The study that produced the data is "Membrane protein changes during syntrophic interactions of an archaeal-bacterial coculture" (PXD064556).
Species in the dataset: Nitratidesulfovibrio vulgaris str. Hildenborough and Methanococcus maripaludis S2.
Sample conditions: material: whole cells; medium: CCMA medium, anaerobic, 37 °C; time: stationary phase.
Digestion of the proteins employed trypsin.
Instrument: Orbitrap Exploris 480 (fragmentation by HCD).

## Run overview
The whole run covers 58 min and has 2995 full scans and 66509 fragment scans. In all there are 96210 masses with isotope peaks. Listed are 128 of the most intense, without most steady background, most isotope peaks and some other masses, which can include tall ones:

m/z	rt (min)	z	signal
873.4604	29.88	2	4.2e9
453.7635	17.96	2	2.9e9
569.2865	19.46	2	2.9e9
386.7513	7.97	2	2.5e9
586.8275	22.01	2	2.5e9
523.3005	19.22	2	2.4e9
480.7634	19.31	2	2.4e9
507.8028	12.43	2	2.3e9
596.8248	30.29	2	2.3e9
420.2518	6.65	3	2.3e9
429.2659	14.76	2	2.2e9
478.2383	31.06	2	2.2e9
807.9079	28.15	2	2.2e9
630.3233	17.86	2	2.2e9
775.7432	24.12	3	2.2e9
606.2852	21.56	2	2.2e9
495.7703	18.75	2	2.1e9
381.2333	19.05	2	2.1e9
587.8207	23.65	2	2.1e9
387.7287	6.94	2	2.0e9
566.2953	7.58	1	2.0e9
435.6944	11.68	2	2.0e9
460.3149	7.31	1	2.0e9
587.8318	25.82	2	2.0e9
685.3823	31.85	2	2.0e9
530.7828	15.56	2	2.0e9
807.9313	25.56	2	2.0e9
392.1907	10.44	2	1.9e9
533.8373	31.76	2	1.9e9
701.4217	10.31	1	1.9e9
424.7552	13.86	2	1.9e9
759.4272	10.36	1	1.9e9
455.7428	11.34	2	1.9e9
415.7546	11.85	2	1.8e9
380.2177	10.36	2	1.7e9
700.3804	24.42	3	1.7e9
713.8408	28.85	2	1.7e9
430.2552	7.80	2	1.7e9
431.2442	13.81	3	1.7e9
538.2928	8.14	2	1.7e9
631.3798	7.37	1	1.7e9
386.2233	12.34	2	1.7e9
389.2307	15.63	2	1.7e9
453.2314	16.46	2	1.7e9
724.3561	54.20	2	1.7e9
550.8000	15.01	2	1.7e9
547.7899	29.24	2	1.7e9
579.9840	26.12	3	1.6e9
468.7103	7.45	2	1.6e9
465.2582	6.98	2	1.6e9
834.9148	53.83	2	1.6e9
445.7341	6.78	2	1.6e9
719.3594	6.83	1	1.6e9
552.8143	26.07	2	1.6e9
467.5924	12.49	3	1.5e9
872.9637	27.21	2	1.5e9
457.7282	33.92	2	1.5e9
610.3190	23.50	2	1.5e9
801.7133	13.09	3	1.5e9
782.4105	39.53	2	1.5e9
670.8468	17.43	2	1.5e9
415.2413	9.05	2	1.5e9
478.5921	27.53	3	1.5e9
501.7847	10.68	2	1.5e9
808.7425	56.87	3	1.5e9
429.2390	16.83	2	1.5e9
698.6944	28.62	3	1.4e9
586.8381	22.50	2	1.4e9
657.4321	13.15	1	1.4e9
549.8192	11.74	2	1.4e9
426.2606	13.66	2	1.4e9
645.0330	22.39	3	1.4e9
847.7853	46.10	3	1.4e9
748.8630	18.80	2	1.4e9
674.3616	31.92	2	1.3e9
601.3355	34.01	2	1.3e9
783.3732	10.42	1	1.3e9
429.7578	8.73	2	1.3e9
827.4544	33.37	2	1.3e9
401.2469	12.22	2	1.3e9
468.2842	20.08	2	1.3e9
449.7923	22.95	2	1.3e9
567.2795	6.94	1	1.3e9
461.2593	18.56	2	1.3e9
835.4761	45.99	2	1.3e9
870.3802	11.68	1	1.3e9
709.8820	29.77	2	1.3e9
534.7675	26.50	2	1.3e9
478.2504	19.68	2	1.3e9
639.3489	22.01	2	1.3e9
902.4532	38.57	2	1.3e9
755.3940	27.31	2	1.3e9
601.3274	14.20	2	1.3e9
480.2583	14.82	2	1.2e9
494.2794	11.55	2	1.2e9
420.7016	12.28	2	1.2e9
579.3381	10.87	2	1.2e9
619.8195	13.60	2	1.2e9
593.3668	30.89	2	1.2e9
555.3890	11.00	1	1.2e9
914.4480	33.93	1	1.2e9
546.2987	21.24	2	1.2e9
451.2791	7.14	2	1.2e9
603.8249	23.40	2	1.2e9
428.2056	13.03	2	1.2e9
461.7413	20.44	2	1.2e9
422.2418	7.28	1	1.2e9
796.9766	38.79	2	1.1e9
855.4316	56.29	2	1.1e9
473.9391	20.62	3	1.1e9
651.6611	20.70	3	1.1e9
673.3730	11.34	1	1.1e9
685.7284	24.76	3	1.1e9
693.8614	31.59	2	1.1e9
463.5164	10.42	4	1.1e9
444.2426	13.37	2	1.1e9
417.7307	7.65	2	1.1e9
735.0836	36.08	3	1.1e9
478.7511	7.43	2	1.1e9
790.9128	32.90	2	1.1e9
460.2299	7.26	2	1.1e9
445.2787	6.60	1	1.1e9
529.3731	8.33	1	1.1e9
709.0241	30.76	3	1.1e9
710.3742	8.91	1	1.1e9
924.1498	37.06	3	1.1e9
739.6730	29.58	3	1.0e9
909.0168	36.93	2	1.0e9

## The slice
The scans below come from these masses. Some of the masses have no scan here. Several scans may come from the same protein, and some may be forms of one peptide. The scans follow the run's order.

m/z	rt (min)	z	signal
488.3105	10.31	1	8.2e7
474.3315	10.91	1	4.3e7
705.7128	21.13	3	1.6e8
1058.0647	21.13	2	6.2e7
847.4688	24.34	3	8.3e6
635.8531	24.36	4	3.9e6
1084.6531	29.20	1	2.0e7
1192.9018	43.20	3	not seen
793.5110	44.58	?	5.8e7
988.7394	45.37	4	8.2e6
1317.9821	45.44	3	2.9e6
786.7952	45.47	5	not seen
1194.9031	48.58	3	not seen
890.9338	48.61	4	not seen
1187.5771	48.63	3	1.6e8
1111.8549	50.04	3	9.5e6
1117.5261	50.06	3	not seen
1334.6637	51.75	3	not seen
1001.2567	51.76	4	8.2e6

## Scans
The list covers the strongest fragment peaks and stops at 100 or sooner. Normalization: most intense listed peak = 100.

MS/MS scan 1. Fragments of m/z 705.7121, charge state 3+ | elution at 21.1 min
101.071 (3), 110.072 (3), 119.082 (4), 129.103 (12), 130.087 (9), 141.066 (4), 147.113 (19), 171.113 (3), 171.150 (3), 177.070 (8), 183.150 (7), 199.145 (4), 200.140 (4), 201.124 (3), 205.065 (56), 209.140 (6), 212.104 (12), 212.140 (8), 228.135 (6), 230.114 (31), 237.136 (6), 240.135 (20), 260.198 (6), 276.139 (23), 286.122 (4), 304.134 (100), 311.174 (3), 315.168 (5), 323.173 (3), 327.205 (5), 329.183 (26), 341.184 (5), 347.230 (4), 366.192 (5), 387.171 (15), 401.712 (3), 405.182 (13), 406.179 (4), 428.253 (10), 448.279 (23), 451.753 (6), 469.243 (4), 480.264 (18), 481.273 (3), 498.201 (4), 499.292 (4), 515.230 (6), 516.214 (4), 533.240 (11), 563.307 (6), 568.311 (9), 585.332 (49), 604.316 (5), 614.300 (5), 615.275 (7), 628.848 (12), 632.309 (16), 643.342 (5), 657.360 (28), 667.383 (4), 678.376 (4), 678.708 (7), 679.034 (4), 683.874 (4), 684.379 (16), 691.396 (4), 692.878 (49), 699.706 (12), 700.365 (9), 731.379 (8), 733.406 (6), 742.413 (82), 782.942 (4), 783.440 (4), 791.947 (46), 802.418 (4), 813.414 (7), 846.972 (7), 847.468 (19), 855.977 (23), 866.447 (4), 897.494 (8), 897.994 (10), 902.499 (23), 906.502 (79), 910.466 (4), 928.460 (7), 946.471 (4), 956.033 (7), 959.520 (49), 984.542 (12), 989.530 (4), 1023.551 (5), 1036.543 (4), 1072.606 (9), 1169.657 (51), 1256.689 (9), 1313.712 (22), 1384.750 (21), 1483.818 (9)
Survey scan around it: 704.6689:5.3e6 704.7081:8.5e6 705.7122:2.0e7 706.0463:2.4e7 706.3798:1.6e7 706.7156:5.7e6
Hits:
  M[Oxidation]GVTQVVAGSPIGPNKDTSIK (confidence 99%)
Explained peaks:
ion	m/z
y1	147.113
y2	260.198
y3	347.230
y4	448.279
y5	563.307
y6	691.396
y8	902.499
y8^2	451.753
y9	959.520
y9^2	480.264
y10	1072.606
y11	1169.657
y11^2	585.332
y12	1256.689
y12^2	628.848
y13	1313.712
y13^2	657.360
y14	1384.750
y14^2	692.878
y15	1483.818
y15^2	742.413
y16^2	791.947
y17^2	855.977
y18^2	906.502
y19^2	956.033
y20^2	984.542
b2	205.065
b3	304.134
b4	405.182
b5	533.240
b6	632.309
b7	731.379
b8	802.418
b10	946.471
b19^2	928.460
y1-H2O	129.103
y1-NH3	130.087
y14-H2O^2	683.874
y15-H2O^2	733.406
y16-H2O^2	782.942
y16-NH3^2	783.440
y17-H2O^2	846.972
y17-NH3^2	847.468
y18-H2O^2	897.494
y18-NH3^2	897.994
b2-CH4SO	141.066
b3-CH4SO	240.135
b3-H2O	286.122
b4-CH4SO	341.184
b4-H2O	387.171
b5-CH4SO	469.243
b5-H2O	515.230
b5-NH3	516.214
b6-CH4SO	568.311
b6-H2O	614.300
b7-CH4SO	667.383
a2	177.070
a3	276.139
a6	604.316
prec-CH4SO^3	684.379
prec-H2O^3	699.706
internal-VA	171.113
internal-VV-CO	171.150
internal-VV	199.145
internal-QV-CO	200.140
internal-VT	201.124
internal-PN	212.104
internal-QV	228.135
internal-TQ	230.114
internal-VTQ-H2O	311.174
internal-VAGS	315.168
internal-QVV	327.205
internal-VTQ	329.183
internal-VTQV	428.253
immonium Q	101.071

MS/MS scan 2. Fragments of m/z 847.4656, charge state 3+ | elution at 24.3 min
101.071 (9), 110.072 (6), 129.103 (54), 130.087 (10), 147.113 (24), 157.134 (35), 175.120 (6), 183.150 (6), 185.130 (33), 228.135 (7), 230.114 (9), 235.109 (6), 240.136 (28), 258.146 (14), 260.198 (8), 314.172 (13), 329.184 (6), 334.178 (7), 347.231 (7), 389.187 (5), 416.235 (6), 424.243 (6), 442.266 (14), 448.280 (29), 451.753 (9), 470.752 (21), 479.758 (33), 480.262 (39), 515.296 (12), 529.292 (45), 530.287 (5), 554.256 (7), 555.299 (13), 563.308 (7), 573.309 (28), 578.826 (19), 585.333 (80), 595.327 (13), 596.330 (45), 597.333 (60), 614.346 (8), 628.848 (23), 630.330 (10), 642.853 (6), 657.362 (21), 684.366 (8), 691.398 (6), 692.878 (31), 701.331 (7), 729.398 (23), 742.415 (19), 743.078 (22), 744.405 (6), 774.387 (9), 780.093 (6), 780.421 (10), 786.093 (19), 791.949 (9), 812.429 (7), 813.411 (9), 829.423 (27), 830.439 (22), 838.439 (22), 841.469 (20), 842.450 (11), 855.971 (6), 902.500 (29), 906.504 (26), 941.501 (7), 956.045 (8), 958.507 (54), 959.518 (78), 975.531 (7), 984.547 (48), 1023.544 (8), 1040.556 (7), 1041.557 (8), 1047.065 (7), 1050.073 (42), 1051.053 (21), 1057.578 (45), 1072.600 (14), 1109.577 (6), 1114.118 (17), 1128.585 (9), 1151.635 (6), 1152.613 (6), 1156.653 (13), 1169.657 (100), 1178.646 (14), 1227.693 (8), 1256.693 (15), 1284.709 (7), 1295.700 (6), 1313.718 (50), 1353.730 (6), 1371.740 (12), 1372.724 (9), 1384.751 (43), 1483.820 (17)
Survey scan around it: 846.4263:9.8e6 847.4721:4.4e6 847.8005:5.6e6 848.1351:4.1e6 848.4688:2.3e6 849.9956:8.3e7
Compared with scan 1, the neutral mass is about 425.26 Da heavier. The peaks in common include that scan's y14^2, y15, y15^2, y16^2, y17^2, y18^2, y19^2 and y20^2. Shifted by that mass: scan 1's b2 to 630.330 (b6 here), b3 to 729.398 (b7 here), b4 to 830.439 (b8 here), b5 to 958.507 (b9 here), b6 to 1057.578 (b10 here).
Hits:
  ALEKMGVTQVVAGSPIGPNKDTSIK (confidence 99%)
Explained peaks:
ion	m/z
y1	147.113
y2	260.198
y3	347.231
y4	448.280
y5	563.308
y6	691.398
y8	902.500
y8^2	451.753
y9	959.518
y9^2	480.262
y10	1072.600
y11	1169.657
y11^2	585.333
y12	1256.693
y12^2	628.848
y13	1313.718
y13^2	657.362
y14	1384.751
y14^2	692.878
y15	1483.820
y15^2	742.415
y16^2	791.949
y17^2	855.971
y18^2	906.504
y19^2	956.045
y20^2	984.547
y21^2	1050.073
y22^2	1114.118
y22^3	743.078
y23^2	1178.646
y23^3	786.093
b2	185.130
b3	314.172
b4	442.266
b5	573.309
b6	630.330
b7	729.398
b8	830.439
b9	958.507
b9^2	479.758
b10	1057.578
b10^2	529.292
b11	1156.653
b11^2	578.826
b12	1227.693
b12^2	614.346
b13	1284.709
b13^2	642.853
b14	1371.740
b21^2	1047.065
y1-H2O	129.103
y1-NH3	130.087
y9-H2O	941.501
y11-H2O	1151.635
y13-H2O	1295.700
y14-NH3^2	684.366
y20-H2O^2	975.531
y21-NH3^2	1041.557
b5-H2O	555.299
b8-H2O	812.429
b9-H2O^2	470.752
b10-NH3	1040.556
b14-H2O	1353.730
a2	157.134
prec-H2O^3	841.469
internal-QV	228.135
internal-TQ	230.114
internal-EK-H2O	240.136
internal-EK	258.146
internal-VTQ	329.184
internal-EKM	389.187
internal-KMGV	416.235
immonium Q	101.071

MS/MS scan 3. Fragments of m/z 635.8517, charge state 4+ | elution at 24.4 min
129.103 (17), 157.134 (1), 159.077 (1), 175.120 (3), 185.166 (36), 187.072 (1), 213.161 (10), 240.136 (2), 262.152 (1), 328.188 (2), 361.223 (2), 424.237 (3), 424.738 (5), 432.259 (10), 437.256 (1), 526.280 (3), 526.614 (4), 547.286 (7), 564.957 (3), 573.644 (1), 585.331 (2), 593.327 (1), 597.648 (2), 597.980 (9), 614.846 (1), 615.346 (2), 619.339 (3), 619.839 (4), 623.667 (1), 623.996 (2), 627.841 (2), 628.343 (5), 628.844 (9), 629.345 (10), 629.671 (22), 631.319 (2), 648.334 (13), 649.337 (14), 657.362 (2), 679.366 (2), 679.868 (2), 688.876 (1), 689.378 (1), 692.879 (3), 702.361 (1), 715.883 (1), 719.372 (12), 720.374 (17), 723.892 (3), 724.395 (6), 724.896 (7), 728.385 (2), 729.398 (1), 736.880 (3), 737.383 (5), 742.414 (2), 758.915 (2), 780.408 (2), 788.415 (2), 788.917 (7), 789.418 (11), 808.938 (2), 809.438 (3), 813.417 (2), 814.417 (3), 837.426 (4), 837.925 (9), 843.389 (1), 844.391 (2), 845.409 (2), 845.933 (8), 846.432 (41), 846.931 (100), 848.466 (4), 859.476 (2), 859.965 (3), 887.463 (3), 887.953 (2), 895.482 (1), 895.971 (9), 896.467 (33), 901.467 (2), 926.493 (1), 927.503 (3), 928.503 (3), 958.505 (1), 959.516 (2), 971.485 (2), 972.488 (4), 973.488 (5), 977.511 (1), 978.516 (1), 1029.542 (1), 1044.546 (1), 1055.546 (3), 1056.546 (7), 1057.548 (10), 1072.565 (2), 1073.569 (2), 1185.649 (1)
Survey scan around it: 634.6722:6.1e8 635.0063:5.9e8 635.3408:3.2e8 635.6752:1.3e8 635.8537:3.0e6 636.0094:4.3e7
The same neutral mass as scan 2, in a different charge state and at about the same time. The peaks in common include that scan's b7, b9, y9, y11^2, y12^2, y13^2, y14^2 and y15^2.
Hits:
  ALEKMGVTQVVAGSPIGPNKDTSIK (confidence 90%)
Explained peaks:
ion	m/z
y9	959.516
y11^2	585.331
y12^2	628.844
y13^2	657.362
y14^2	692.879
y15^2	742.414
b7	729.398
b9	958.505
y1-H2O	129.103
y7-NH3	788.415
y12-H2O^2	619.839
b8-NH3	813.417
b18-H2O^2	859.476
b18-NH3^2	859.965
a2	157.134
y12^2 isotope	629.345
Probable co-eluting peptide: LVDEARELEKATDAVSR (3+, m/z 634.67): y1 175.120, b2 213.161, y2 262.152, b3 328.188, y3 361.223, y4 432.259, y5 547.286, y6 648.334, y7 719.372, b8 926.493, b9 1055.546

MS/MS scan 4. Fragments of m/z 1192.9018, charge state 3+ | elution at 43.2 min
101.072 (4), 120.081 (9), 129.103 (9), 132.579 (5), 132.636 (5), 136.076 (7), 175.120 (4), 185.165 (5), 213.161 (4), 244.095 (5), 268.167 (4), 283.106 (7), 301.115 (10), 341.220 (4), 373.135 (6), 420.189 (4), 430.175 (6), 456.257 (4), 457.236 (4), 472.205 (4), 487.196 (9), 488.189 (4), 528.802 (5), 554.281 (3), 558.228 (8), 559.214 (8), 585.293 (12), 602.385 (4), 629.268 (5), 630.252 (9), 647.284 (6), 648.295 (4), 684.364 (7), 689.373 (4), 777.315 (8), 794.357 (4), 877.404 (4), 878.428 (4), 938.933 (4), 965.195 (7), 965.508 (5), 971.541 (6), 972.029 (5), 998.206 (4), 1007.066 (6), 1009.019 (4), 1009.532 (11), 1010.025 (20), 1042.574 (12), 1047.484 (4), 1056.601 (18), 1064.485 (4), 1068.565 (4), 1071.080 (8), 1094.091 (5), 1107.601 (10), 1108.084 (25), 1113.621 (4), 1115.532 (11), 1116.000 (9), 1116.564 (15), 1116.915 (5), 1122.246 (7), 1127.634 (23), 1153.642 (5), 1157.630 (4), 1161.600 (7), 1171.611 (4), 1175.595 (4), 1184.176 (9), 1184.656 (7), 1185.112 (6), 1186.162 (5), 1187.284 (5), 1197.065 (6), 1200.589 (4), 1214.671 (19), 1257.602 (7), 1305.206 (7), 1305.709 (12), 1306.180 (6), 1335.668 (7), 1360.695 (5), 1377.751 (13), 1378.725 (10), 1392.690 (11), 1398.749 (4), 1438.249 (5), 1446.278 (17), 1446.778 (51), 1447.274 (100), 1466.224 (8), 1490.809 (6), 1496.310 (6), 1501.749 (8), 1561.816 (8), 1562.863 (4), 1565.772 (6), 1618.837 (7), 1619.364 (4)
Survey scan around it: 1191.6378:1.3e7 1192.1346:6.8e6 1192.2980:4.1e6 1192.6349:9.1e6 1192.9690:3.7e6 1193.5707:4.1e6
Hits:
  EGNFGAAFGNVDENM[Oxidation]LEGFALYGTPEEVVEKVK (confidence 90%)
Explained peaks:
ion	m/z
y5	602.385
y9	1056.601
y9^2	528.802
y10	1157.630
y11	1214.671
y12	1377.751
y12^2	689.373
y13	1490.809
y14	1561.816
b3	301.115
b7	647.284
b8	794.357
b11	1064.485
y1-H2O	129.103
y12-NH3	1360.695
b3-H2O	283.106
b4-H2O	430.175
b5-H2O	487.196
b6-H2O	558.228
b6-NH3	559.214
b7-H2O	629.268
b7-NH3	630.252
b8-NH3	777.315
internal-PEEVV	554.281
immonium F	120.081
immonium Y	136.076

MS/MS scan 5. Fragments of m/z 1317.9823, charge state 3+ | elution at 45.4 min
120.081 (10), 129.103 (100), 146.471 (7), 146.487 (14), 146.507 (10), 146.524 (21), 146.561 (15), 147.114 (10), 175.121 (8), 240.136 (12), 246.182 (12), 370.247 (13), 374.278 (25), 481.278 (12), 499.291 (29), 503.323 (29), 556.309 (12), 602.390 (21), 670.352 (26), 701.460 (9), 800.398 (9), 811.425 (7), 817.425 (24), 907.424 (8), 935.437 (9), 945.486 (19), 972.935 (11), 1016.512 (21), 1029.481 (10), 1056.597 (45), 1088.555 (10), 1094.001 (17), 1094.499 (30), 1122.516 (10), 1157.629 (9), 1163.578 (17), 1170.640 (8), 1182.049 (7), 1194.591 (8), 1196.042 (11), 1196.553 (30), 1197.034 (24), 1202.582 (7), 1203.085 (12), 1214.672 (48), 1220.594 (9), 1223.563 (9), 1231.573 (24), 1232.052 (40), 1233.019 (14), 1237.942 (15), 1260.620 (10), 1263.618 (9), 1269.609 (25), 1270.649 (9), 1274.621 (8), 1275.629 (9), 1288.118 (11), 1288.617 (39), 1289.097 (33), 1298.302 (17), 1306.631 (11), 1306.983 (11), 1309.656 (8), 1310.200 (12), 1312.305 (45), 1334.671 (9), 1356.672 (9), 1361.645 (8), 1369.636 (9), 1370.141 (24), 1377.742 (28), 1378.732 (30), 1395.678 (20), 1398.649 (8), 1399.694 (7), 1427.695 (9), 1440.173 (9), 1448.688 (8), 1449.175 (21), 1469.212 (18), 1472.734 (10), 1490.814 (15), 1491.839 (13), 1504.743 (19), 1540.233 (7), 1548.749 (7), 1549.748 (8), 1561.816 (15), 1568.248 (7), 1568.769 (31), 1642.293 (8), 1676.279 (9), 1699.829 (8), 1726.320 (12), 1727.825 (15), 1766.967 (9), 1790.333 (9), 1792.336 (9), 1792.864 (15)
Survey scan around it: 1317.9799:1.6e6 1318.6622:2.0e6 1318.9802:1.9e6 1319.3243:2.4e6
Relative to scan 4, this peptide measures about 375.24 Da heavier. The peaks in common include scan 4's y5, y9, y10, y11, y12 and y13.
Hits:
  AGLKEGNFGAAFGNVDENMLEGFALYGTPEEVVEKVK with a sodium ion in place of a proton (+21.982 Da); the site is not settled (confidence 90%)
Explained peaks:
ion	m/z
y1	147.114
y2	246.182
y3	374.278
y4	503.323
y5	602.390
y6	701.460
y9	1056.597
y10	1157.629
y11	1214.672
y12	1377.742
y13	1490.814
y21^2	1202.582
y23^2	1309.656
y29^2	1568.248
b4	370.247
b5	499.291
b6	556.309
b7	670.352
b8	817.425
b10	945.486
b11	1016.512
b12	1163.578
b13	1220.594
b14	1334.671
b16	1548.749
b18^2	907.424
b19^2	972.935
b20^2	1029.481
b21^2	1094.001
b22^2	1122.516
b23^2	1196.042
b24^2	1231.573
b25^2	1288.118
b26^2	1369.636
b28^2	1448.688
y1-H2O	129.103
b5-H2O	481.278
b8-NH3	800.398
b28-NH3^2	1440.173
prec-NH3^3	1312.305
immonium F	120.081
b21^2 isotope	1094.499
b23^2 isotope	1196.553
y21^2 isotope	1203.085
b26^2 isotope	1370.141
b16 isotope	1549.748

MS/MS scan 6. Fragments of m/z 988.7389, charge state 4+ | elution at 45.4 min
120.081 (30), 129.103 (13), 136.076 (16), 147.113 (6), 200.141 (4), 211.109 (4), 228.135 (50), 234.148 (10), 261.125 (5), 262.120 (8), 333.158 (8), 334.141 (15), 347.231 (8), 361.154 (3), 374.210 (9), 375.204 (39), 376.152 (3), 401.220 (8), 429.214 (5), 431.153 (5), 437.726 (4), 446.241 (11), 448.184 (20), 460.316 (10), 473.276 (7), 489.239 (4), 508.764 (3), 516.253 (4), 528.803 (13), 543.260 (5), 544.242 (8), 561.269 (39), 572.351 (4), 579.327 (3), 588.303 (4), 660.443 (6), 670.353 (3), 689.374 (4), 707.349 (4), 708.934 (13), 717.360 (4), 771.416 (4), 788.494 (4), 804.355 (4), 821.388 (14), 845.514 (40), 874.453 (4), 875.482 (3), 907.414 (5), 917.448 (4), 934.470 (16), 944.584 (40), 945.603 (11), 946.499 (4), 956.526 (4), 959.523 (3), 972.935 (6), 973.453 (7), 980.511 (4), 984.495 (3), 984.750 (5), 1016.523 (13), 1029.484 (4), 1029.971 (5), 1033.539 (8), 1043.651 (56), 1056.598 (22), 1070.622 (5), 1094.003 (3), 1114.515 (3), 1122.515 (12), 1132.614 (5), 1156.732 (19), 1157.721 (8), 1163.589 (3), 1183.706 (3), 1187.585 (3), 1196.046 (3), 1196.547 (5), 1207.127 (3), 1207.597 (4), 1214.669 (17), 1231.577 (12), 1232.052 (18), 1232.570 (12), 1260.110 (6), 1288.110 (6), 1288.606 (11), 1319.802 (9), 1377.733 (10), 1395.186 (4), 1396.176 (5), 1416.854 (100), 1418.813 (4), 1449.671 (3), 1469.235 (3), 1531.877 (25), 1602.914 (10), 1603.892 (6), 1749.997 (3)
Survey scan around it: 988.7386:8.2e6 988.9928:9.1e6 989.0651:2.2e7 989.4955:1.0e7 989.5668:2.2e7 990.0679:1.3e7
The same neutral mass as scan 5, in a different charge state and at about the same time. Shared peaks include that scan's b22^2, b23^2, b24^2, b25^2, y1, y9, y11 and y12.
Hits:
  AGLKEGNFGAAFGNVDENMLEGFALYGTPEEVVEKVK with a sodium ion in place of a proton (+21.982 Da) (unlocalised) (confidence 90%)
Explained peaks:
ion	m/z
y1	147.113
y9	1056.598
y9^2	528.803
y10^2	579.327
y11	1214.669
y12	1377.733
y12^2	689.374
y22^2	1260.110
y25^2	1395.186
b7	670.353
b9	874.453
b9^2	437.726
b11	1016.523
b11^2	508.764
b12	1163.589
b15^2	717.360
b18^2	907.414
b19^2	972.935
b20^2	1029.484
b21^2	1094.003
b22^2	1122.515
b23^2	1196.046
b24^2	1231.577
b25^2	1288.110
y1-H2O	129.103
b9-NH3^2	429.214
prec-NH3^4	984.495
internal-EGF	334.141
internal-EGNF	448.184
immonium F	120.081
immonium Y	136.076
prec-NH3^4 isotope	984.750
b23^2 isotope	1196.547
b25^2 isotope	1288.606

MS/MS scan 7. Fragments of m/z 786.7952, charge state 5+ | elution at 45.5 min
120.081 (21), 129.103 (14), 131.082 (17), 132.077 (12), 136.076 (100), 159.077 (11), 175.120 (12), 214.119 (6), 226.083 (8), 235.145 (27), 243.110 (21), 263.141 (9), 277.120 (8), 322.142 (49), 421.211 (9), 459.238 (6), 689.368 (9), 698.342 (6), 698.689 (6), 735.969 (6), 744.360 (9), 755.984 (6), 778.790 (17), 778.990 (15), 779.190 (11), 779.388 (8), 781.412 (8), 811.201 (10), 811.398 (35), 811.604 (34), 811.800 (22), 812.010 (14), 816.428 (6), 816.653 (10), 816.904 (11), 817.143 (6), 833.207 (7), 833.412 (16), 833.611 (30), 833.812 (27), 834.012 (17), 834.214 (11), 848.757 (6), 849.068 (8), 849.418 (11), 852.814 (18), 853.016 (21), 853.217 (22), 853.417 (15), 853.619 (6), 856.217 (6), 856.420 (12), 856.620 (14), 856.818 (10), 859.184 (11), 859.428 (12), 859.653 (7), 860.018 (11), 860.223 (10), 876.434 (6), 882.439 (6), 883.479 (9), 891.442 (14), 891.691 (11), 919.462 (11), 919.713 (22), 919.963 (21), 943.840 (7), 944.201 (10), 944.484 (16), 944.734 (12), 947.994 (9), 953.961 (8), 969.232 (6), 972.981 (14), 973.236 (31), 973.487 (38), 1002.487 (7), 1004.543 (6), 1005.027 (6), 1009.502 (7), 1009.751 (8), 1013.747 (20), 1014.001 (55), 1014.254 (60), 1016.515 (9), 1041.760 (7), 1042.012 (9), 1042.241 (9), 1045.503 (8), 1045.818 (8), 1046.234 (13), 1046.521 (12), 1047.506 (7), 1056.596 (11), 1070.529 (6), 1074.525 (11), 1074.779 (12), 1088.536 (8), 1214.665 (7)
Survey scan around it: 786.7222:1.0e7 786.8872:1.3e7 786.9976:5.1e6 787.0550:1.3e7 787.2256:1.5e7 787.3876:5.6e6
Compared with scan 5, this peptide measures about 21.99 Da lighter. Recurring here: that scan's b11, y9 and y11.
Hits:
  AGLKEGNFGAAFGNVDENMLEGFALYGTPEEVVEKVK (confidence 60%)
Explained peaks:
ion	m/z
y9	1056.596
y11	1214.665
y12^2	689.368
y16^2	883.479
y17^2	947.994
y18^2	1004.543
b11	1016.515
y1-H2O	129.103
immonium F	120.081
immonium Y	136.076

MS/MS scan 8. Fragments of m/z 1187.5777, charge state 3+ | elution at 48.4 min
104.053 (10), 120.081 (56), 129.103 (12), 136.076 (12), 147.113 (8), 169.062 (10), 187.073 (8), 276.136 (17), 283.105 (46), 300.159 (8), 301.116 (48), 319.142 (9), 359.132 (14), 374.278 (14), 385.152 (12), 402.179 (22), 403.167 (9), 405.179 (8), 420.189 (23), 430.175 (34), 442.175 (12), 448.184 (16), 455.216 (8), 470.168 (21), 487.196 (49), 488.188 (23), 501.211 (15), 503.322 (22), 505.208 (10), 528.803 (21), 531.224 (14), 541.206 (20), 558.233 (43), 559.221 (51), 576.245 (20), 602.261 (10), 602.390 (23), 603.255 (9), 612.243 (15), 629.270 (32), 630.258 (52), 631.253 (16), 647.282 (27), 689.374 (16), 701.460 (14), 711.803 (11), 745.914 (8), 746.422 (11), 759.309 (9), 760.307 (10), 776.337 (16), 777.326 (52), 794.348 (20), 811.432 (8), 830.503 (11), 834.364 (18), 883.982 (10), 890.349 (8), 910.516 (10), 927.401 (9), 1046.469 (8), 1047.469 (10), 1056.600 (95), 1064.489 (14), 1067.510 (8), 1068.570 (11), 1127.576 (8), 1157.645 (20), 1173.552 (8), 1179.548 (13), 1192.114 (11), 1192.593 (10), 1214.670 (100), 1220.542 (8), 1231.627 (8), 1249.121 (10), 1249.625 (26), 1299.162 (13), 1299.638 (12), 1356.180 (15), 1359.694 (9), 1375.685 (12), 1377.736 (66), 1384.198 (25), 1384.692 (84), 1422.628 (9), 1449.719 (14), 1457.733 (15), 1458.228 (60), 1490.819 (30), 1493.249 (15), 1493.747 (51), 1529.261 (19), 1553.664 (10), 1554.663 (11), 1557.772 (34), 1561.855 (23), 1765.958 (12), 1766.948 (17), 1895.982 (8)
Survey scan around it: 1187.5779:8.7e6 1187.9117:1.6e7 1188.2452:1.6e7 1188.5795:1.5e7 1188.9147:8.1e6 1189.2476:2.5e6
Compared with scan 4, the neutral mass is about 15.97 Da lighter. The peaks in common include scan 4's y5, y9, y9^2, y10, y11, y12, y12^2 and y13.
Hits:
  EGNFGAAFGNVDENMLEGFALYGTPEEVVEKVK (confidence 99%)
Explained peaks:
ion	m/z
y1	147.113
y3	374.278
y4	503.322
y5	602.390
y6	701.460
y7	830.503
y9	1056.600
y9^2	528.803
y10	1157.645
y11	1214.670
y12	1377.736
y12^2	689.374
y13	1490.819
y13^2	745.914
y14	1561.855
y16	1765.958
y22^2	1249.121
y25^2	1384.198
y26^2	1457.733
y27^2	1493.249
b2	187.073
b3	301.116
b4	448.184
b5	505.208
b6	576.245
b7	647.282
b8	794.348
b11	1064.489
y1-H2O	129.103
y25-NH3^2	1375.685
b2-H2O	169.062
b3-H2O	283.105
b4-H2O	430.175
b5-H2O	487.196
b6-H2O	558.233
b6-NH3	559.221
b7-H2O	629.270
b7-NH3	630.258
b8-H2O	776.337
b8-NH3	777.326
b11-H2O	1046.469
b11-NH3	1047.469
a4	420.189
internal-FGA	276.136
internal-LEG	300.159
internal-GNF	319.142
internal-EGFA	405.179
internal-PEEV	455.216
immonium M	104.053
immonium F	120.081
immonium Y	136.076
y13^2 isotope	746.422
y22^2 isotope	1249.625
y27^2 isotope	1493.747
y16 isotope	1766.948

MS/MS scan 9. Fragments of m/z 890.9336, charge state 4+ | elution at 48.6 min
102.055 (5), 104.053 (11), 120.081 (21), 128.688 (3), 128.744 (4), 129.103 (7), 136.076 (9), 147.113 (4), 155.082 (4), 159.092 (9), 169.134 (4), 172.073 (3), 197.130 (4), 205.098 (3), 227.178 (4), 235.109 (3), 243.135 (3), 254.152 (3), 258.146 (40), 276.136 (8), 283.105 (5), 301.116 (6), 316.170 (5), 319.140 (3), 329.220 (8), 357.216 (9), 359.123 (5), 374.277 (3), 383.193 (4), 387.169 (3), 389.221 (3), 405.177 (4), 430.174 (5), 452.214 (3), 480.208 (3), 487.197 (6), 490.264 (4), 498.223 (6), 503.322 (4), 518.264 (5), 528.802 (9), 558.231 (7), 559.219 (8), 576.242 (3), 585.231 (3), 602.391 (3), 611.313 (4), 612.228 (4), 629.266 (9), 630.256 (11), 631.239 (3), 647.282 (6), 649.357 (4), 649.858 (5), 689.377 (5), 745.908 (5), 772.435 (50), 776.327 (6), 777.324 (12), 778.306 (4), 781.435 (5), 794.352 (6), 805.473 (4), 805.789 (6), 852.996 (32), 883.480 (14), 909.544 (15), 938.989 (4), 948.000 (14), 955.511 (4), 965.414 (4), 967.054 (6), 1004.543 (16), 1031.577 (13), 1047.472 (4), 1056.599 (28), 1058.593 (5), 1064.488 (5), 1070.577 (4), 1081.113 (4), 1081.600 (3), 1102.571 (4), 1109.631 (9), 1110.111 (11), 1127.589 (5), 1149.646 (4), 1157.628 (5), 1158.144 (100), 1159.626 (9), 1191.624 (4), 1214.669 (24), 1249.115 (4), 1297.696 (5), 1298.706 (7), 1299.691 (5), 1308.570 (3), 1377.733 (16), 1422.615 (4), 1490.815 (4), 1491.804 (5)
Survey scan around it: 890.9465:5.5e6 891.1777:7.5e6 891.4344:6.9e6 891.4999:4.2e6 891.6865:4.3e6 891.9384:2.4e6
Same neutral mass as scan 8, in a different charge state and at about the same time. The peaks in common include that scan's y9, y9^2, y11, y12, y12^2, y13, y13^2 and y22^2.
Hits:
  EGNFGAAFGNVDENMLEGFALYGTPEEVVEKVK (confidence 99%)
Explained peaks:
ion	m/z
y1	147.113
y3	374.277
y4	503.322
y5	602.391
y9	1056.599
y9^2	528.802
y11	1214.669
y12	1377.733
y12^2	689.377
y13	1490.815
y13^2	745.908
y14^2	781.435
y16^2	883.480
y17^2	948.000
y18^2	1004.543
y21^2	1191.624
y22^2	1249.115
b3	301.116
b6	576.242
b7	647.282
b8	794.352
b10	965.414
b11	1064.488
b13	1308.570
b14	1422.615
y1-H2O	129.103
y14-H2O^2	772.435
y17-H2O^2	938.989
b3-H2O	283.105
b4-H2O	430.174
b5-H2O	487.197
b6-H2O	558.231
b6-NH3	559.219
b7-H2O	629.266
b7-NH3	630.256
b8-NH3	777.324
b11-NH3	1047.472
a1	102.055
internal-GN	172.073
internal-FG	205.098
internal-LE	243.135
internal-EK	258.146
internal-FGA	276.136
internal-GNF	319.140
internal-VEK	357.216
internal-DEN	359.123
internal-GFAL	389.221
internal-EGFA	405.177
immonium M	104.053
immonium F	120.081
immonium Y	136.076

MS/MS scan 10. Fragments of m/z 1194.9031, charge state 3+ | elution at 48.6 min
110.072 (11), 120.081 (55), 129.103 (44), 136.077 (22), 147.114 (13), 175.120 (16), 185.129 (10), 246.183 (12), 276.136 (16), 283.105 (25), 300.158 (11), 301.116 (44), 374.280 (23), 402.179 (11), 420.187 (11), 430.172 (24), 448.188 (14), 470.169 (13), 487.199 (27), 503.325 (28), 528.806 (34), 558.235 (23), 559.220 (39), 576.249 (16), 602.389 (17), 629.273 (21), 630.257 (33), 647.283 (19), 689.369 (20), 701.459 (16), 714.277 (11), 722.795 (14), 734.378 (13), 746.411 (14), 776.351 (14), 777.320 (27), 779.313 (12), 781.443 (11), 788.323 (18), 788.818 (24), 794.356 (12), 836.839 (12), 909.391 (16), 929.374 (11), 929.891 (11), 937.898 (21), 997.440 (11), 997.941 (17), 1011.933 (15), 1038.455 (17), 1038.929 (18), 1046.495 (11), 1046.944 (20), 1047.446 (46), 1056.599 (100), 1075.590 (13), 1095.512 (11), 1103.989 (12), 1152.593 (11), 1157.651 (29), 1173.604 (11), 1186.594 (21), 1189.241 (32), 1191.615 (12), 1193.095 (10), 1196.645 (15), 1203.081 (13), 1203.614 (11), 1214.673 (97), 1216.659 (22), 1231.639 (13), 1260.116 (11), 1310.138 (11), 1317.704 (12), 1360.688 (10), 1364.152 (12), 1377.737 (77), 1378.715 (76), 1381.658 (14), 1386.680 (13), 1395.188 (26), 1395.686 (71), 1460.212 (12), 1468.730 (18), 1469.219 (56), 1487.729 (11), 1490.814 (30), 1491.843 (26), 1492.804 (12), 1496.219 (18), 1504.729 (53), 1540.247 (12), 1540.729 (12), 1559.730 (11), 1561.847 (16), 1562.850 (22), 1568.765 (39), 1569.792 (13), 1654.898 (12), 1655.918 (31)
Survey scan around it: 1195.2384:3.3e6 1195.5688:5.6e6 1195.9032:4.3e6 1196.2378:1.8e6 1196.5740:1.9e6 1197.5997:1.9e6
Compared with scan 8, the neutral mass is about 21.98 Da heavier. The peaks in common include that scan's y9, y9^2, y10, y11, y12, y12^2, y13 and y14. Shifted by that mass, divided by the ion's charge: scan 8's y22^2 to 1260.116, y25^2 to 1395.188, y26^2 to 1468.730.
Hits:
  EGNFGAAFGNVDENMLEGFALYGTPEEVVEKVK with a sodium ion in place of a proton (+21.982 Da); the site is not settled (confidence 90%)
Explained peaks:
ion	m/z
y1	147.114
y2	246.183
y3	374.280
y4	503.325
y5	602.389
y6	701.459
y9	1056.599
y9^2	528.806
y10	1157.651
y11	1214.673
y12	1377.737
y12^2	689.369
y13	1490.814
y14	1561.847
y14^2	781.443
y21^2	1191.615
y22^2	1260.116
y25^2	1395.188
y26^2	1468.730
b3	301.116
b4	448.188
b6	576.249
b7	647.283
b8	794.356
y1-H2O	129.103
y11-H2O	1196.645
y12-NH3	1360.688
y25-NH3^2	1386.680
y26-NH3^2	1460.212
y29-NH3^2	1559.730
b3-H2O	283.105
b4-H2O	430.172
b5-H2O	487.199
b6-H2O	558.235
b6-NH3	559.220
b7-H2O	629.273
b7-NH3	630.257
b8-H2O	776.351
b8-NH3	777.320
b11-H2O	1046.495
b11-NH3	1047.446
prec-NH3^3	1189.241
internal-AL	185.129
internal-FGA	276.136
internal-LEG	300.158
immonium F	120.081
immonium Y	136.077
y25^2 isotope	1395.686
y14 isotope	1562.850

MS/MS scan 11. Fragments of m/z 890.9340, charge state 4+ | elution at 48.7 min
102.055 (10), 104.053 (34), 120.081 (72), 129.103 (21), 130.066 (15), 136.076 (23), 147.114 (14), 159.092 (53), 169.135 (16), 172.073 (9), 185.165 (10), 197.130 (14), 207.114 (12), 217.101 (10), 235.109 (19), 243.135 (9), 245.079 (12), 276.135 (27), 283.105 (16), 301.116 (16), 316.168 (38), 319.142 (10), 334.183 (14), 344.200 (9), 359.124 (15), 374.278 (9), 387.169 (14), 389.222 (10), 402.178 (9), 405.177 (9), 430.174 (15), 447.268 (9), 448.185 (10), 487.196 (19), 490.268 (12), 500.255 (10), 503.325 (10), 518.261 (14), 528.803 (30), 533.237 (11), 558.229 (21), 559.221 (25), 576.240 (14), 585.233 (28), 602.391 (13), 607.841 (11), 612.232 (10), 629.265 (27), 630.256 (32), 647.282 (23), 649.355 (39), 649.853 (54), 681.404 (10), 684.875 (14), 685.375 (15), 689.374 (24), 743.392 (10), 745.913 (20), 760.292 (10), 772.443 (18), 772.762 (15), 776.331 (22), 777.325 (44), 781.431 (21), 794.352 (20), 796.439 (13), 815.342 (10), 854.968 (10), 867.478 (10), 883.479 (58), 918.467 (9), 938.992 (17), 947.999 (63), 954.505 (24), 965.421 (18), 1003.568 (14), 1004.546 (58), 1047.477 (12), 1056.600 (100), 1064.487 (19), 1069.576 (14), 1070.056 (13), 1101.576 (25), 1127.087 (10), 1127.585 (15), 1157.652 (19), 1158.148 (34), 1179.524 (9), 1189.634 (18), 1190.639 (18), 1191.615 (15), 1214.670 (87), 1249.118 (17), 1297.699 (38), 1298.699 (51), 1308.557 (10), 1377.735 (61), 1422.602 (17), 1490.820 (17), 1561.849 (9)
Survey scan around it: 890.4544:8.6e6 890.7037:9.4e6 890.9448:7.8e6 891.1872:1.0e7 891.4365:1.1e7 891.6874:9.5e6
The same precursor as scan 9 and at about the same time. Recurring here: scan 9's y13, y13^2, y14^2, y16^2, y17^2, y18^2, y21^2 and y22^2.
Hits:
  EGNFGAAFGNVDENMLEGFALYGTPEEVVEKVK (confidence 99%)
Explained peaks:
ion	m/z
y1	147.114
y3	374.278
y4	503.325
y5	602.391
y9	1056.600
y9^2	528.803
y10	1157.652
y11	1214.670
y11^2	607.841
y12	1377.735
y12^2	689.374
y13	1490.820
y13^2	745.913
y14	1561.849
y14^2	781.431
y15^2	854.968
y16^2	883.479
y17^2	947.999
y18^2	1004.546
y19^2	1070.056
y20^2	1127.087
y21^2	1191.615
y22^2	1249.118
b3	301.116
b4	448.185
b6	576.240
b7	647.282
b8	794.352
b10	965.421
b11	1064.487
b12	1179.524
b13	1308.557
b14	1422.602
y1-H2O	129.103
y17-H2O^2	938.992
b3-H2O	283.105
b4-H2O	430.174
b5-H2O	487.196
b6-H2O	558.229
b6-NH3	559.221
b7-NH3	630.256
b8-NH3	777.325
a1	102.055
internal-GN	172.073
internal-LE	243.135
internal-DE	245.079
internal-FGA	276.135
internal-GNF	319.142
internal-DEN	359.124
internal-GFAL	389.222
internal-EGFA	405.177
immonium M	104.053
immonium F	120.081
immonium Y	136.076
y20^2 isotope	1127.585
Probable co-eluting peptide: FSVIVDDKVWPGEWDMVWAPVFSADGAHVAVK (4+, m/z 890.20): b2 235.109, y7 681.404, y8 796.439, y9 867.478, y10 954.505, y11 1101.576, b10 1189.634, y13 1297.699

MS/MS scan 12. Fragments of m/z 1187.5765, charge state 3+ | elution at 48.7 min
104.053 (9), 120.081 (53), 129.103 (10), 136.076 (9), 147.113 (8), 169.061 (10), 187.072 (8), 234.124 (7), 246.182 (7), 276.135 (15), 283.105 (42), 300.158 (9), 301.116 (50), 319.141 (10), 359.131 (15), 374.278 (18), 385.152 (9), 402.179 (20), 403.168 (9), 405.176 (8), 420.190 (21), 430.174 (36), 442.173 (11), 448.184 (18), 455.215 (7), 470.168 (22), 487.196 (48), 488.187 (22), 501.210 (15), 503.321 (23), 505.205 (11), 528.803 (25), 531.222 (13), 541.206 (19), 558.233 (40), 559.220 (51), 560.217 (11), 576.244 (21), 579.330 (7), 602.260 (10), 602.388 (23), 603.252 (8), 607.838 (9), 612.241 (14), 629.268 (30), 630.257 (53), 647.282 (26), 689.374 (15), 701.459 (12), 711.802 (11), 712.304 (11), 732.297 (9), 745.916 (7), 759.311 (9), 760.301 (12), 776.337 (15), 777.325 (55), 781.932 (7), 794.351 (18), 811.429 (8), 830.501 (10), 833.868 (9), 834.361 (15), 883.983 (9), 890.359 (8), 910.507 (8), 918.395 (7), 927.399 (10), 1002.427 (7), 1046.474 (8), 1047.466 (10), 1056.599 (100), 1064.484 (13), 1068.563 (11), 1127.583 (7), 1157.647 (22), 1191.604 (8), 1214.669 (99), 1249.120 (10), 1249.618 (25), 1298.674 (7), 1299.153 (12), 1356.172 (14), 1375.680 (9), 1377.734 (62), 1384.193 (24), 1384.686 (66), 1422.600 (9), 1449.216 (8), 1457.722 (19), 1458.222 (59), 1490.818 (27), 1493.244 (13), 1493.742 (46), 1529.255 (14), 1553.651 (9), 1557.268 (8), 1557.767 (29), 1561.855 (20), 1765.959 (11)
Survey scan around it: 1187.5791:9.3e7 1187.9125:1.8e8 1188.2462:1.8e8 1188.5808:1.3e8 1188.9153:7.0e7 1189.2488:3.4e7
The same neutral mass as scan 11, at another charge and at about the same time. Recurring here: that scan's y11^2, y12, y12^2, y13, y13^2, y14, y21^2 and y22^2.
Hits:
  EGNFGAAFGNVDENMLEGFALYGTPEEVVEKVK (confidence 99%)
Explained peaks:
ion	m/z
y1	147.113
y2	246.182
y3	374.278
y4	503.321
y5	602.388
y6	701.459
y7	830.501
y9	1056.599
y9^2	528.803
y10	1157.647
y10^2	579.330
y11	1214.669
y11^2	607.838
y12	1377.734
y12^2	689.374
y13	1490.818
y13^2	745.916
y14	1561.855
y16	1765.959
y21^2	1191.604
y22^2	1249.120
y25^2	1384.193
y26^2	1457.722
y27^2	1493.244
y29^2	1557.268
b2	187.072
b3	301.116
b4	448.184
b5	505.205
b6	576.244
b7	647.282
b8	794.351
b11	1064.484
b14	1422.600
b15	1553.651
y1-H2O	129.103
y25-NH3^2	1375.680
y26-NH3^2	1449.216
b2-H2O	169.061
b3-H2O	283.105
b4-H2O	430.174
b5-H2O	487.196
b6-H2O	558.233
b6-NH3	559.220
b7-H2O	629.268
b7-NH3	630.257
b8-H2O	776.337
b8-NH3	777.325
b11-H2O	1046.474
b11-NH3	1047.466
a4	420.190
internal-FGA	276.135
internal-LEG	300.158
internal-GNF	319.141
internal-EGFA	405.176
internal-PEEV	455.215
immonium M	104.053
immonium F	120.081
immonium Y	136.076
y22^2 isotope	1249.618
y25^2 isotope	1384.686
y26^2 isotope	1458.222
y29^2 isotope	1557.767

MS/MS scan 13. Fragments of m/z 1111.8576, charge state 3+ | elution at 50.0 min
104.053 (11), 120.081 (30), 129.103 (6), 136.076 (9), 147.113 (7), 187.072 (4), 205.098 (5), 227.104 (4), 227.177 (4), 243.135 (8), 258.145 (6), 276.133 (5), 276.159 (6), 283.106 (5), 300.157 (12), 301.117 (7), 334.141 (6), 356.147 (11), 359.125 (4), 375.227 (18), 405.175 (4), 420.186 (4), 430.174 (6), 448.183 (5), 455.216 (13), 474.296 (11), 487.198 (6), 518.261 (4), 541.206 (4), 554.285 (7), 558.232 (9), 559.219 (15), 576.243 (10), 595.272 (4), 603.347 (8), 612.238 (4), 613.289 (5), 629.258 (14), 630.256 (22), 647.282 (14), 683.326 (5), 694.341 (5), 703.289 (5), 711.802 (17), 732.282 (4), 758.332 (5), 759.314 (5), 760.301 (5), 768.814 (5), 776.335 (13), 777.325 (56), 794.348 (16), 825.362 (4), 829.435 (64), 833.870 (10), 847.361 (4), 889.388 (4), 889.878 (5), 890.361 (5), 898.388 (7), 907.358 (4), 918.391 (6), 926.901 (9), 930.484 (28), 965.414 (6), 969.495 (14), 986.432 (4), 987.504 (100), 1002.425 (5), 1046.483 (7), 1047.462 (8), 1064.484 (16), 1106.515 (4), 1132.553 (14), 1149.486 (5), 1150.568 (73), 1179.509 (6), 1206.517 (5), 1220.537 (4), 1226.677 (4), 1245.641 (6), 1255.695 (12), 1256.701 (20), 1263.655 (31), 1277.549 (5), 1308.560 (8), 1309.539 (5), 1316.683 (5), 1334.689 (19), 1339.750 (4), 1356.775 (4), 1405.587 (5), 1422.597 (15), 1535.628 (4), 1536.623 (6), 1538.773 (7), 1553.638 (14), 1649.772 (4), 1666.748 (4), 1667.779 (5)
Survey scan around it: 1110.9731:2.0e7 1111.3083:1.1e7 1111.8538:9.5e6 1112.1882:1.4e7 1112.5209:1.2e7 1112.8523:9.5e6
Against scan 9, the neutral mass is about 227.15 Da lighter. The peaks in common include that scan's b6, b7, b8, b10, b11, b13, b14 and y1. Moved by the same mass: that scan's y4 to 276.159 (y2 here), y5 to 375.227 (y3 here), y9 to 829.435 (y7 here), y11 to 987.504 (y9 here), y12 to 1150.568 (y10 here).
Hits:
  EGNFGAAFGNVDENMLEGFALYGTPEEVVEK (confidence 99%)
Explained peaks:
ion	m/z
y1	147.113
y2	276.159
y3	375.227
y4	474.296
y5	603.347
y7	829.435
y8	930.484
y9	987.504
y10	1150.568
y11	1263.655
y12	1334.689
y14	1538.773
b2	187.072
b3	301.117
b4	448.183
b6	576.243
b7	647.282
b8	794.348
b10	965.414
b11	1064.484
b12	1179.509
b13	1308.560
b14	1422.597
b15	1553.638
b16	1666.748
y1-H2O	129.103
y2-H2O	258.145
y9-H2O	969.495
y10-H2O	1132.553
y11-H2O	1245.641
y12-H2O	1316.683
b3-H2O	283.106
b4-H2O	430.174
b5-H2O	487.198
b6-H2O	558.232
b6-NH3	559.219
b7-NH3	630.256
b8-H2O	776.335
b8-NH3	777.325
b11-H2O	1046.483
b11-NH3	1047.462
b14-NH3	1405.587
b15-H2O	1535.628
b15-NH3	1536.623
a4	420.186
internal-FG	205.098
internal-PE	227.104
internal-LE	243.135
internal-FGA	276.133
internal-LEG	300.157
internal-EGF	334.141
internal-PEE	356.147
internal-PEEV	455.216
internal-PEEVV	554.285
internal-PEEVVE	683.326
immonium M	104.053
immonium F	120.081
immonium Y	136.076

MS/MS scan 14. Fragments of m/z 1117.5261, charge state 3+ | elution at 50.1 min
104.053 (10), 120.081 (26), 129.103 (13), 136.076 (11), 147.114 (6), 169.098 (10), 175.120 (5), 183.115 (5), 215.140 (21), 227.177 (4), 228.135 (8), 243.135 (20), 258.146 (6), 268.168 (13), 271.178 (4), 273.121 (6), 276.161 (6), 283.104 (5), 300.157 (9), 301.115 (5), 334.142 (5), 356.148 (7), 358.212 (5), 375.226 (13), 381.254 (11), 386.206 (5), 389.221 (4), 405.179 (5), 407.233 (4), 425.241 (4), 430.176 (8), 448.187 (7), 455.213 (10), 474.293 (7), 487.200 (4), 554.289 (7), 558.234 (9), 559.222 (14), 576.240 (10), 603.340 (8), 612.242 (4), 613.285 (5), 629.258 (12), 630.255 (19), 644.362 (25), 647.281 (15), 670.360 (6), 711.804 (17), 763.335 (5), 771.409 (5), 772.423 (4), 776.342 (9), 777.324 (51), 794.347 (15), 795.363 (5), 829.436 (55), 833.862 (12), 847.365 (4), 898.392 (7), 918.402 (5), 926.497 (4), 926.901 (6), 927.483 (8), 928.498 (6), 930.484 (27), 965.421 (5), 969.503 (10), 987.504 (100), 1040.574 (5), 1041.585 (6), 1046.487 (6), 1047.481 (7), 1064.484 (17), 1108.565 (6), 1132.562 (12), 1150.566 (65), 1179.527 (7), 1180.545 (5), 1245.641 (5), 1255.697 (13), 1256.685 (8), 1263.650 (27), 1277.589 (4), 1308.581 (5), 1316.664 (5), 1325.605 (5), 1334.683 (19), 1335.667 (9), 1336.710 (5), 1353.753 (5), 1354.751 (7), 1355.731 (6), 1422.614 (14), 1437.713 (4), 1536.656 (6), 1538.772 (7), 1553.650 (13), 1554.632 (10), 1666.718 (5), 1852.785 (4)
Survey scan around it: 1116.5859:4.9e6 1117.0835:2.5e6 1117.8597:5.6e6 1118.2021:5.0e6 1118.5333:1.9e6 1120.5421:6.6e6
Hits:
  EGNFGAAFGNVDENM[Oxidation]LEGFALYGTPEEVVEK picked at isotope +1 (confidence 98%)
Explained peaks:
ion	m/z
y1	147.114
y3	375.226
y4	474.293
y5	603.340
y7	829.436
y8	930.484
y9	987.504
y10	1150.566
y11	1263.650
y12	1334.683
y14	1538.772
b3	301.115
b4	448.187
b6	576.240
b7	647.281
b8	794.347
b10	965.421
b11	1064.484
b12	1179.527
b14	1422.614
y1-H2O	129.103
y2-H2O	258.146
y9-H2O	969.503
y10-H2O	1132.562
y11-H2O	1245.641
y12-H2O	1316.664
b3-H2O	283.104
b4-H2O	430.176
b5-H2O	487.200
b6-H2O	558.234
b6-NH3	559.222
b7-H2O	629.258
b7-NH3	630.255
b8-H2O	776.342
b8-NH3	777.324
b11-H2O	1046.487
a3	273.121
internal-LE-CO	215.140
internal-LE	243.135
internal-LEG	300.157
internal-EGF	334.142
internal-PEE	356.148
internal-GFAL	389.221
internal-EGFA	405.179
internal-PEEV	455.213
immonium M	104.053
immonium F	120.081
immonium Y	136.076

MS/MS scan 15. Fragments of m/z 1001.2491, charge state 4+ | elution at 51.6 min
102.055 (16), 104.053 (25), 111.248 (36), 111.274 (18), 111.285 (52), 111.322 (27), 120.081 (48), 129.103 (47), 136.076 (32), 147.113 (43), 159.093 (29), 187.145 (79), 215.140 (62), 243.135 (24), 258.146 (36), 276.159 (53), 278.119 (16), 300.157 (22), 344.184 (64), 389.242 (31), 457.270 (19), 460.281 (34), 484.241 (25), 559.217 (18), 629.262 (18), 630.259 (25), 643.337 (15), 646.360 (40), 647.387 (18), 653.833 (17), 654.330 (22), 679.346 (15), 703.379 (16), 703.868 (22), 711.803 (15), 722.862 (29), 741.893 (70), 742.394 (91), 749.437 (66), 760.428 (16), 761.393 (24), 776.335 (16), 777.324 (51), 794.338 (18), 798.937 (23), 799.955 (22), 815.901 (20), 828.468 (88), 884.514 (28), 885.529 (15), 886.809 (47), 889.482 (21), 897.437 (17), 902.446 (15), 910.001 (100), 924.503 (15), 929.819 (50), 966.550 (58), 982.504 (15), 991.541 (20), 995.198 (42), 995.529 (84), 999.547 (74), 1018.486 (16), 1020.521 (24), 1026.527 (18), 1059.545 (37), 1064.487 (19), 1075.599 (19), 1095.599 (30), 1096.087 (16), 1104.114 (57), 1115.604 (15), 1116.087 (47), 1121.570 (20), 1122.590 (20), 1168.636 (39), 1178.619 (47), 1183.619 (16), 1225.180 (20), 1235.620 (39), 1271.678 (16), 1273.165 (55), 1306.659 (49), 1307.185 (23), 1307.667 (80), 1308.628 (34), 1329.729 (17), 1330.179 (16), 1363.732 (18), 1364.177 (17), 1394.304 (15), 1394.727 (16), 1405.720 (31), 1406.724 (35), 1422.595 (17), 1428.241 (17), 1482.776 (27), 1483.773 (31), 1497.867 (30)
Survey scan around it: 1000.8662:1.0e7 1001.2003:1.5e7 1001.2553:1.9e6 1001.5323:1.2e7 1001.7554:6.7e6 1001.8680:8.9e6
Against scan 8, the neutral mass is about 441.26 Da heavier. The peaks in common include that scan's b8, b11 and y1. Moved by the same mass, divided by the ion's charge: scan 8's y9 to 1497.867 (y13 here), y9^2 to 749.437 (y13^2 here), y12^2 to 910.001 (y16^2 here), y13^2 to 966.550 (y17^2 here).
Hits:
  EGNFGAAFGNVDENMLEGFALYGTPEEVVEKVKALEK (confidence 90%)
Explained peaks:
ion	m/z
y1	147.113
y2	276.159
y3	389.242
y4	460.281
y13	1497.867
y13^2	749.437
y14^2	799.955
y15^2	828.468
y16^2	910.001
y17^2	966.550
y19^2	1075.599
y20^2	1104.114
y21^2	1168.636
y22^2	1225.180
b8	794.338
b11	1064.487
b14	1422.595
y1-H2O	129.103
y2-H2O	258.146
y20-NH3^2	1095.599
b6-NH3	559.217
b7-H2O	629.262
b7-NH3	630.259
b8-H2O	776.335
b8-NH3	777.324
a1	102.055
internal-LEG	300.157
immonium M	104.053
immonium F	120.081
immonium Y	136.076

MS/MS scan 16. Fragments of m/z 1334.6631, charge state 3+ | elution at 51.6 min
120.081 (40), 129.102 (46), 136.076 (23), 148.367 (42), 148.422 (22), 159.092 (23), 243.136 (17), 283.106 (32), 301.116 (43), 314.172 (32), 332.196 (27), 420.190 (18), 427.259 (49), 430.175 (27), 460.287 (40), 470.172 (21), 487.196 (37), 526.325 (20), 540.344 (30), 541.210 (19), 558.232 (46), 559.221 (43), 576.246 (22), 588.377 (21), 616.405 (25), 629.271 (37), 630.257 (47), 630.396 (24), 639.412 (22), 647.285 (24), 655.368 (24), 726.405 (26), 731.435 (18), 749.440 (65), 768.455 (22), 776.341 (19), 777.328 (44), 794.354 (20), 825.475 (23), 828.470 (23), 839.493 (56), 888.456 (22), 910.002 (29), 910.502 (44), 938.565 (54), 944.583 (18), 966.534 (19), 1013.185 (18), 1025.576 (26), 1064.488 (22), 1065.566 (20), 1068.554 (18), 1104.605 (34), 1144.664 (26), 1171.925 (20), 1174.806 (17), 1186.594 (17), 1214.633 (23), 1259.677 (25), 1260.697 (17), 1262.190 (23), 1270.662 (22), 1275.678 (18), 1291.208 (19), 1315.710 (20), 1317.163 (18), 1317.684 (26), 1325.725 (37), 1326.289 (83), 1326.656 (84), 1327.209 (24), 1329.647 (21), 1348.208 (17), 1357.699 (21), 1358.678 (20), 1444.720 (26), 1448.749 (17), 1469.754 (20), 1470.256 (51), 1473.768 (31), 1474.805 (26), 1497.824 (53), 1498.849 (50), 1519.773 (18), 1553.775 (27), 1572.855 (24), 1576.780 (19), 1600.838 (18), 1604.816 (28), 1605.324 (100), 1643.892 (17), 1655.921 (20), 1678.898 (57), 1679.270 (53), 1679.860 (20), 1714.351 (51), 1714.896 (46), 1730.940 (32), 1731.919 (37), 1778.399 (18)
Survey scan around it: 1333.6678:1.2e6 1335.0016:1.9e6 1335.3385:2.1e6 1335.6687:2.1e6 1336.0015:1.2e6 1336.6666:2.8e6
The same neutral mass as scan 15, at another charge and at about the same time. Shared peaks include scan 15's b8, b11, y4, y13^2, y15^2, y16^2 and y17^2.
Hits:
  EGNFGAAFGNVDENMLEGFALYGTPEEVVEKVKALEK (confidence 90%)
Explained peaks:
ion	m/z
y4	460.287
y5	588.377
y8	944.583
y13^2	749.440
y15	1655.921
y15^2	828.470
y16^2	910.002
y17^2	966.534
y26^2	1469.754
y29^2	1604.816
b3	301.116
b6	576.246
b7	647.285
b8	794.354
b11	1064.488
y1-H2O	129.102
b3-H2O	283.106
b4-H2O	430.175
b5-H2O	487.196
b6-H2O	558.232
b6-NH3	559.221
b7-H2O	629.271
b7-NH3	630.257
b8-H2O	776.341
b8-NH3	777.328
internal-FAL	332.196
immonium F	120.081
immonium Y	136.076
y16^2 isotope	910.502
y26^2 isotope	1470.256
y29^2 isotope	1605.324
Probable co-eluting peptide: LAEIIVEAVSAVVDDEGKVDKDLIK (2+, m/z 1334.75): b3 314.172, b4 427.259, b5 540.344, y5 616.405, b6 639.412, y6 731.435, b7 768.455, b8 839.493, b9 938.565, y10 1144.664, y14 1572.855, y15 1643.892

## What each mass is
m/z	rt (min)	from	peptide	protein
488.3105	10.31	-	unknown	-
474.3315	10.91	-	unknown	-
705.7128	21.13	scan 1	M[Oxidation]GVTQVVAGSPIGPNKDTSIK	mer
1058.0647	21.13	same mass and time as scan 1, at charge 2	M[Oxidation]GVTQVVAGSPIGPNKDTSIK	mer
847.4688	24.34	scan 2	ALEKMGVTQVVAGSPIGPNKDTSIK	mer
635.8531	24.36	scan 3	ALEKMGVTQVVAGSPIGPNKDTSIK	mer
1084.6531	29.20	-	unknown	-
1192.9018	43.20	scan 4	EGNFGAAFGNVDENM[Oxidation]LEGFALYGTPEEVVEKVK	mer
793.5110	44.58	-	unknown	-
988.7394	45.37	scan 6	AGLKEGNFGAAFGNVDENMLEGFALYGTPEEVVEKVK plus a sodium ion in place of a proton (+21.982 Da), site not determined	mer
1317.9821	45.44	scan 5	AGLKEGNFGAAFGNVDENMLEGFALYGTPEEVVEKVK + a sodium ion in place of a proton (+21.982 Da) (site open)	mer
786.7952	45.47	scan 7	AGLKEGNFGAAFGNVDENMLEGFALYGTPEEVVEKVK (uncertain)	mer, if the peptide is right
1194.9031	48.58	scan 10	EGNFGAAFGNVDENMLEGFALYGTPEEVVEKVK, carrying a sodium ion in place of a proton (+21.982 Da) at an undetermined site	mer
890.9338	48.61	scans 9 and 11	EGNFGAAFGNVDENMLEGFALYGTPEEVVEKVK	mer
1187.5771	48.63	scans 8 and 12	EGNFGAAFGNVDENMLEGFALYGTPEEVVEKVK	mer
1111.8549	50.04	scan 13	EGNFGAAFGNVDENMLEGFALYGTPEEVVEK	mer
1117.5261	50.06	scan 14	EGNFGAAFGNVDENM[Oxidation]LEGFALYGTPEEVVEK picked at isotope +1	mer
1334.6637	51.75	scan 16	EGNFGAAFGNVDENMLEGFALYGTPEEVVEKVKALEK	mer
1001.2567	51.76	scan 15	EGNFGAAFGNVDENMLEGFALYGTPEEVVEKVKALEK	mer

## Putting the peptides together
- Scans 1, 2, 3, 4, 5, 6, 8, 9, 10, 11, 12, 13, 14, 15 and 16: 6 peptides of 5,10-methylenetetrahydromethanopterin reductase (mer, Q6M159, Methanococcus maripaludis). These scans cover residues 249-310 of its 320 residues. Scan 7 may belong here too.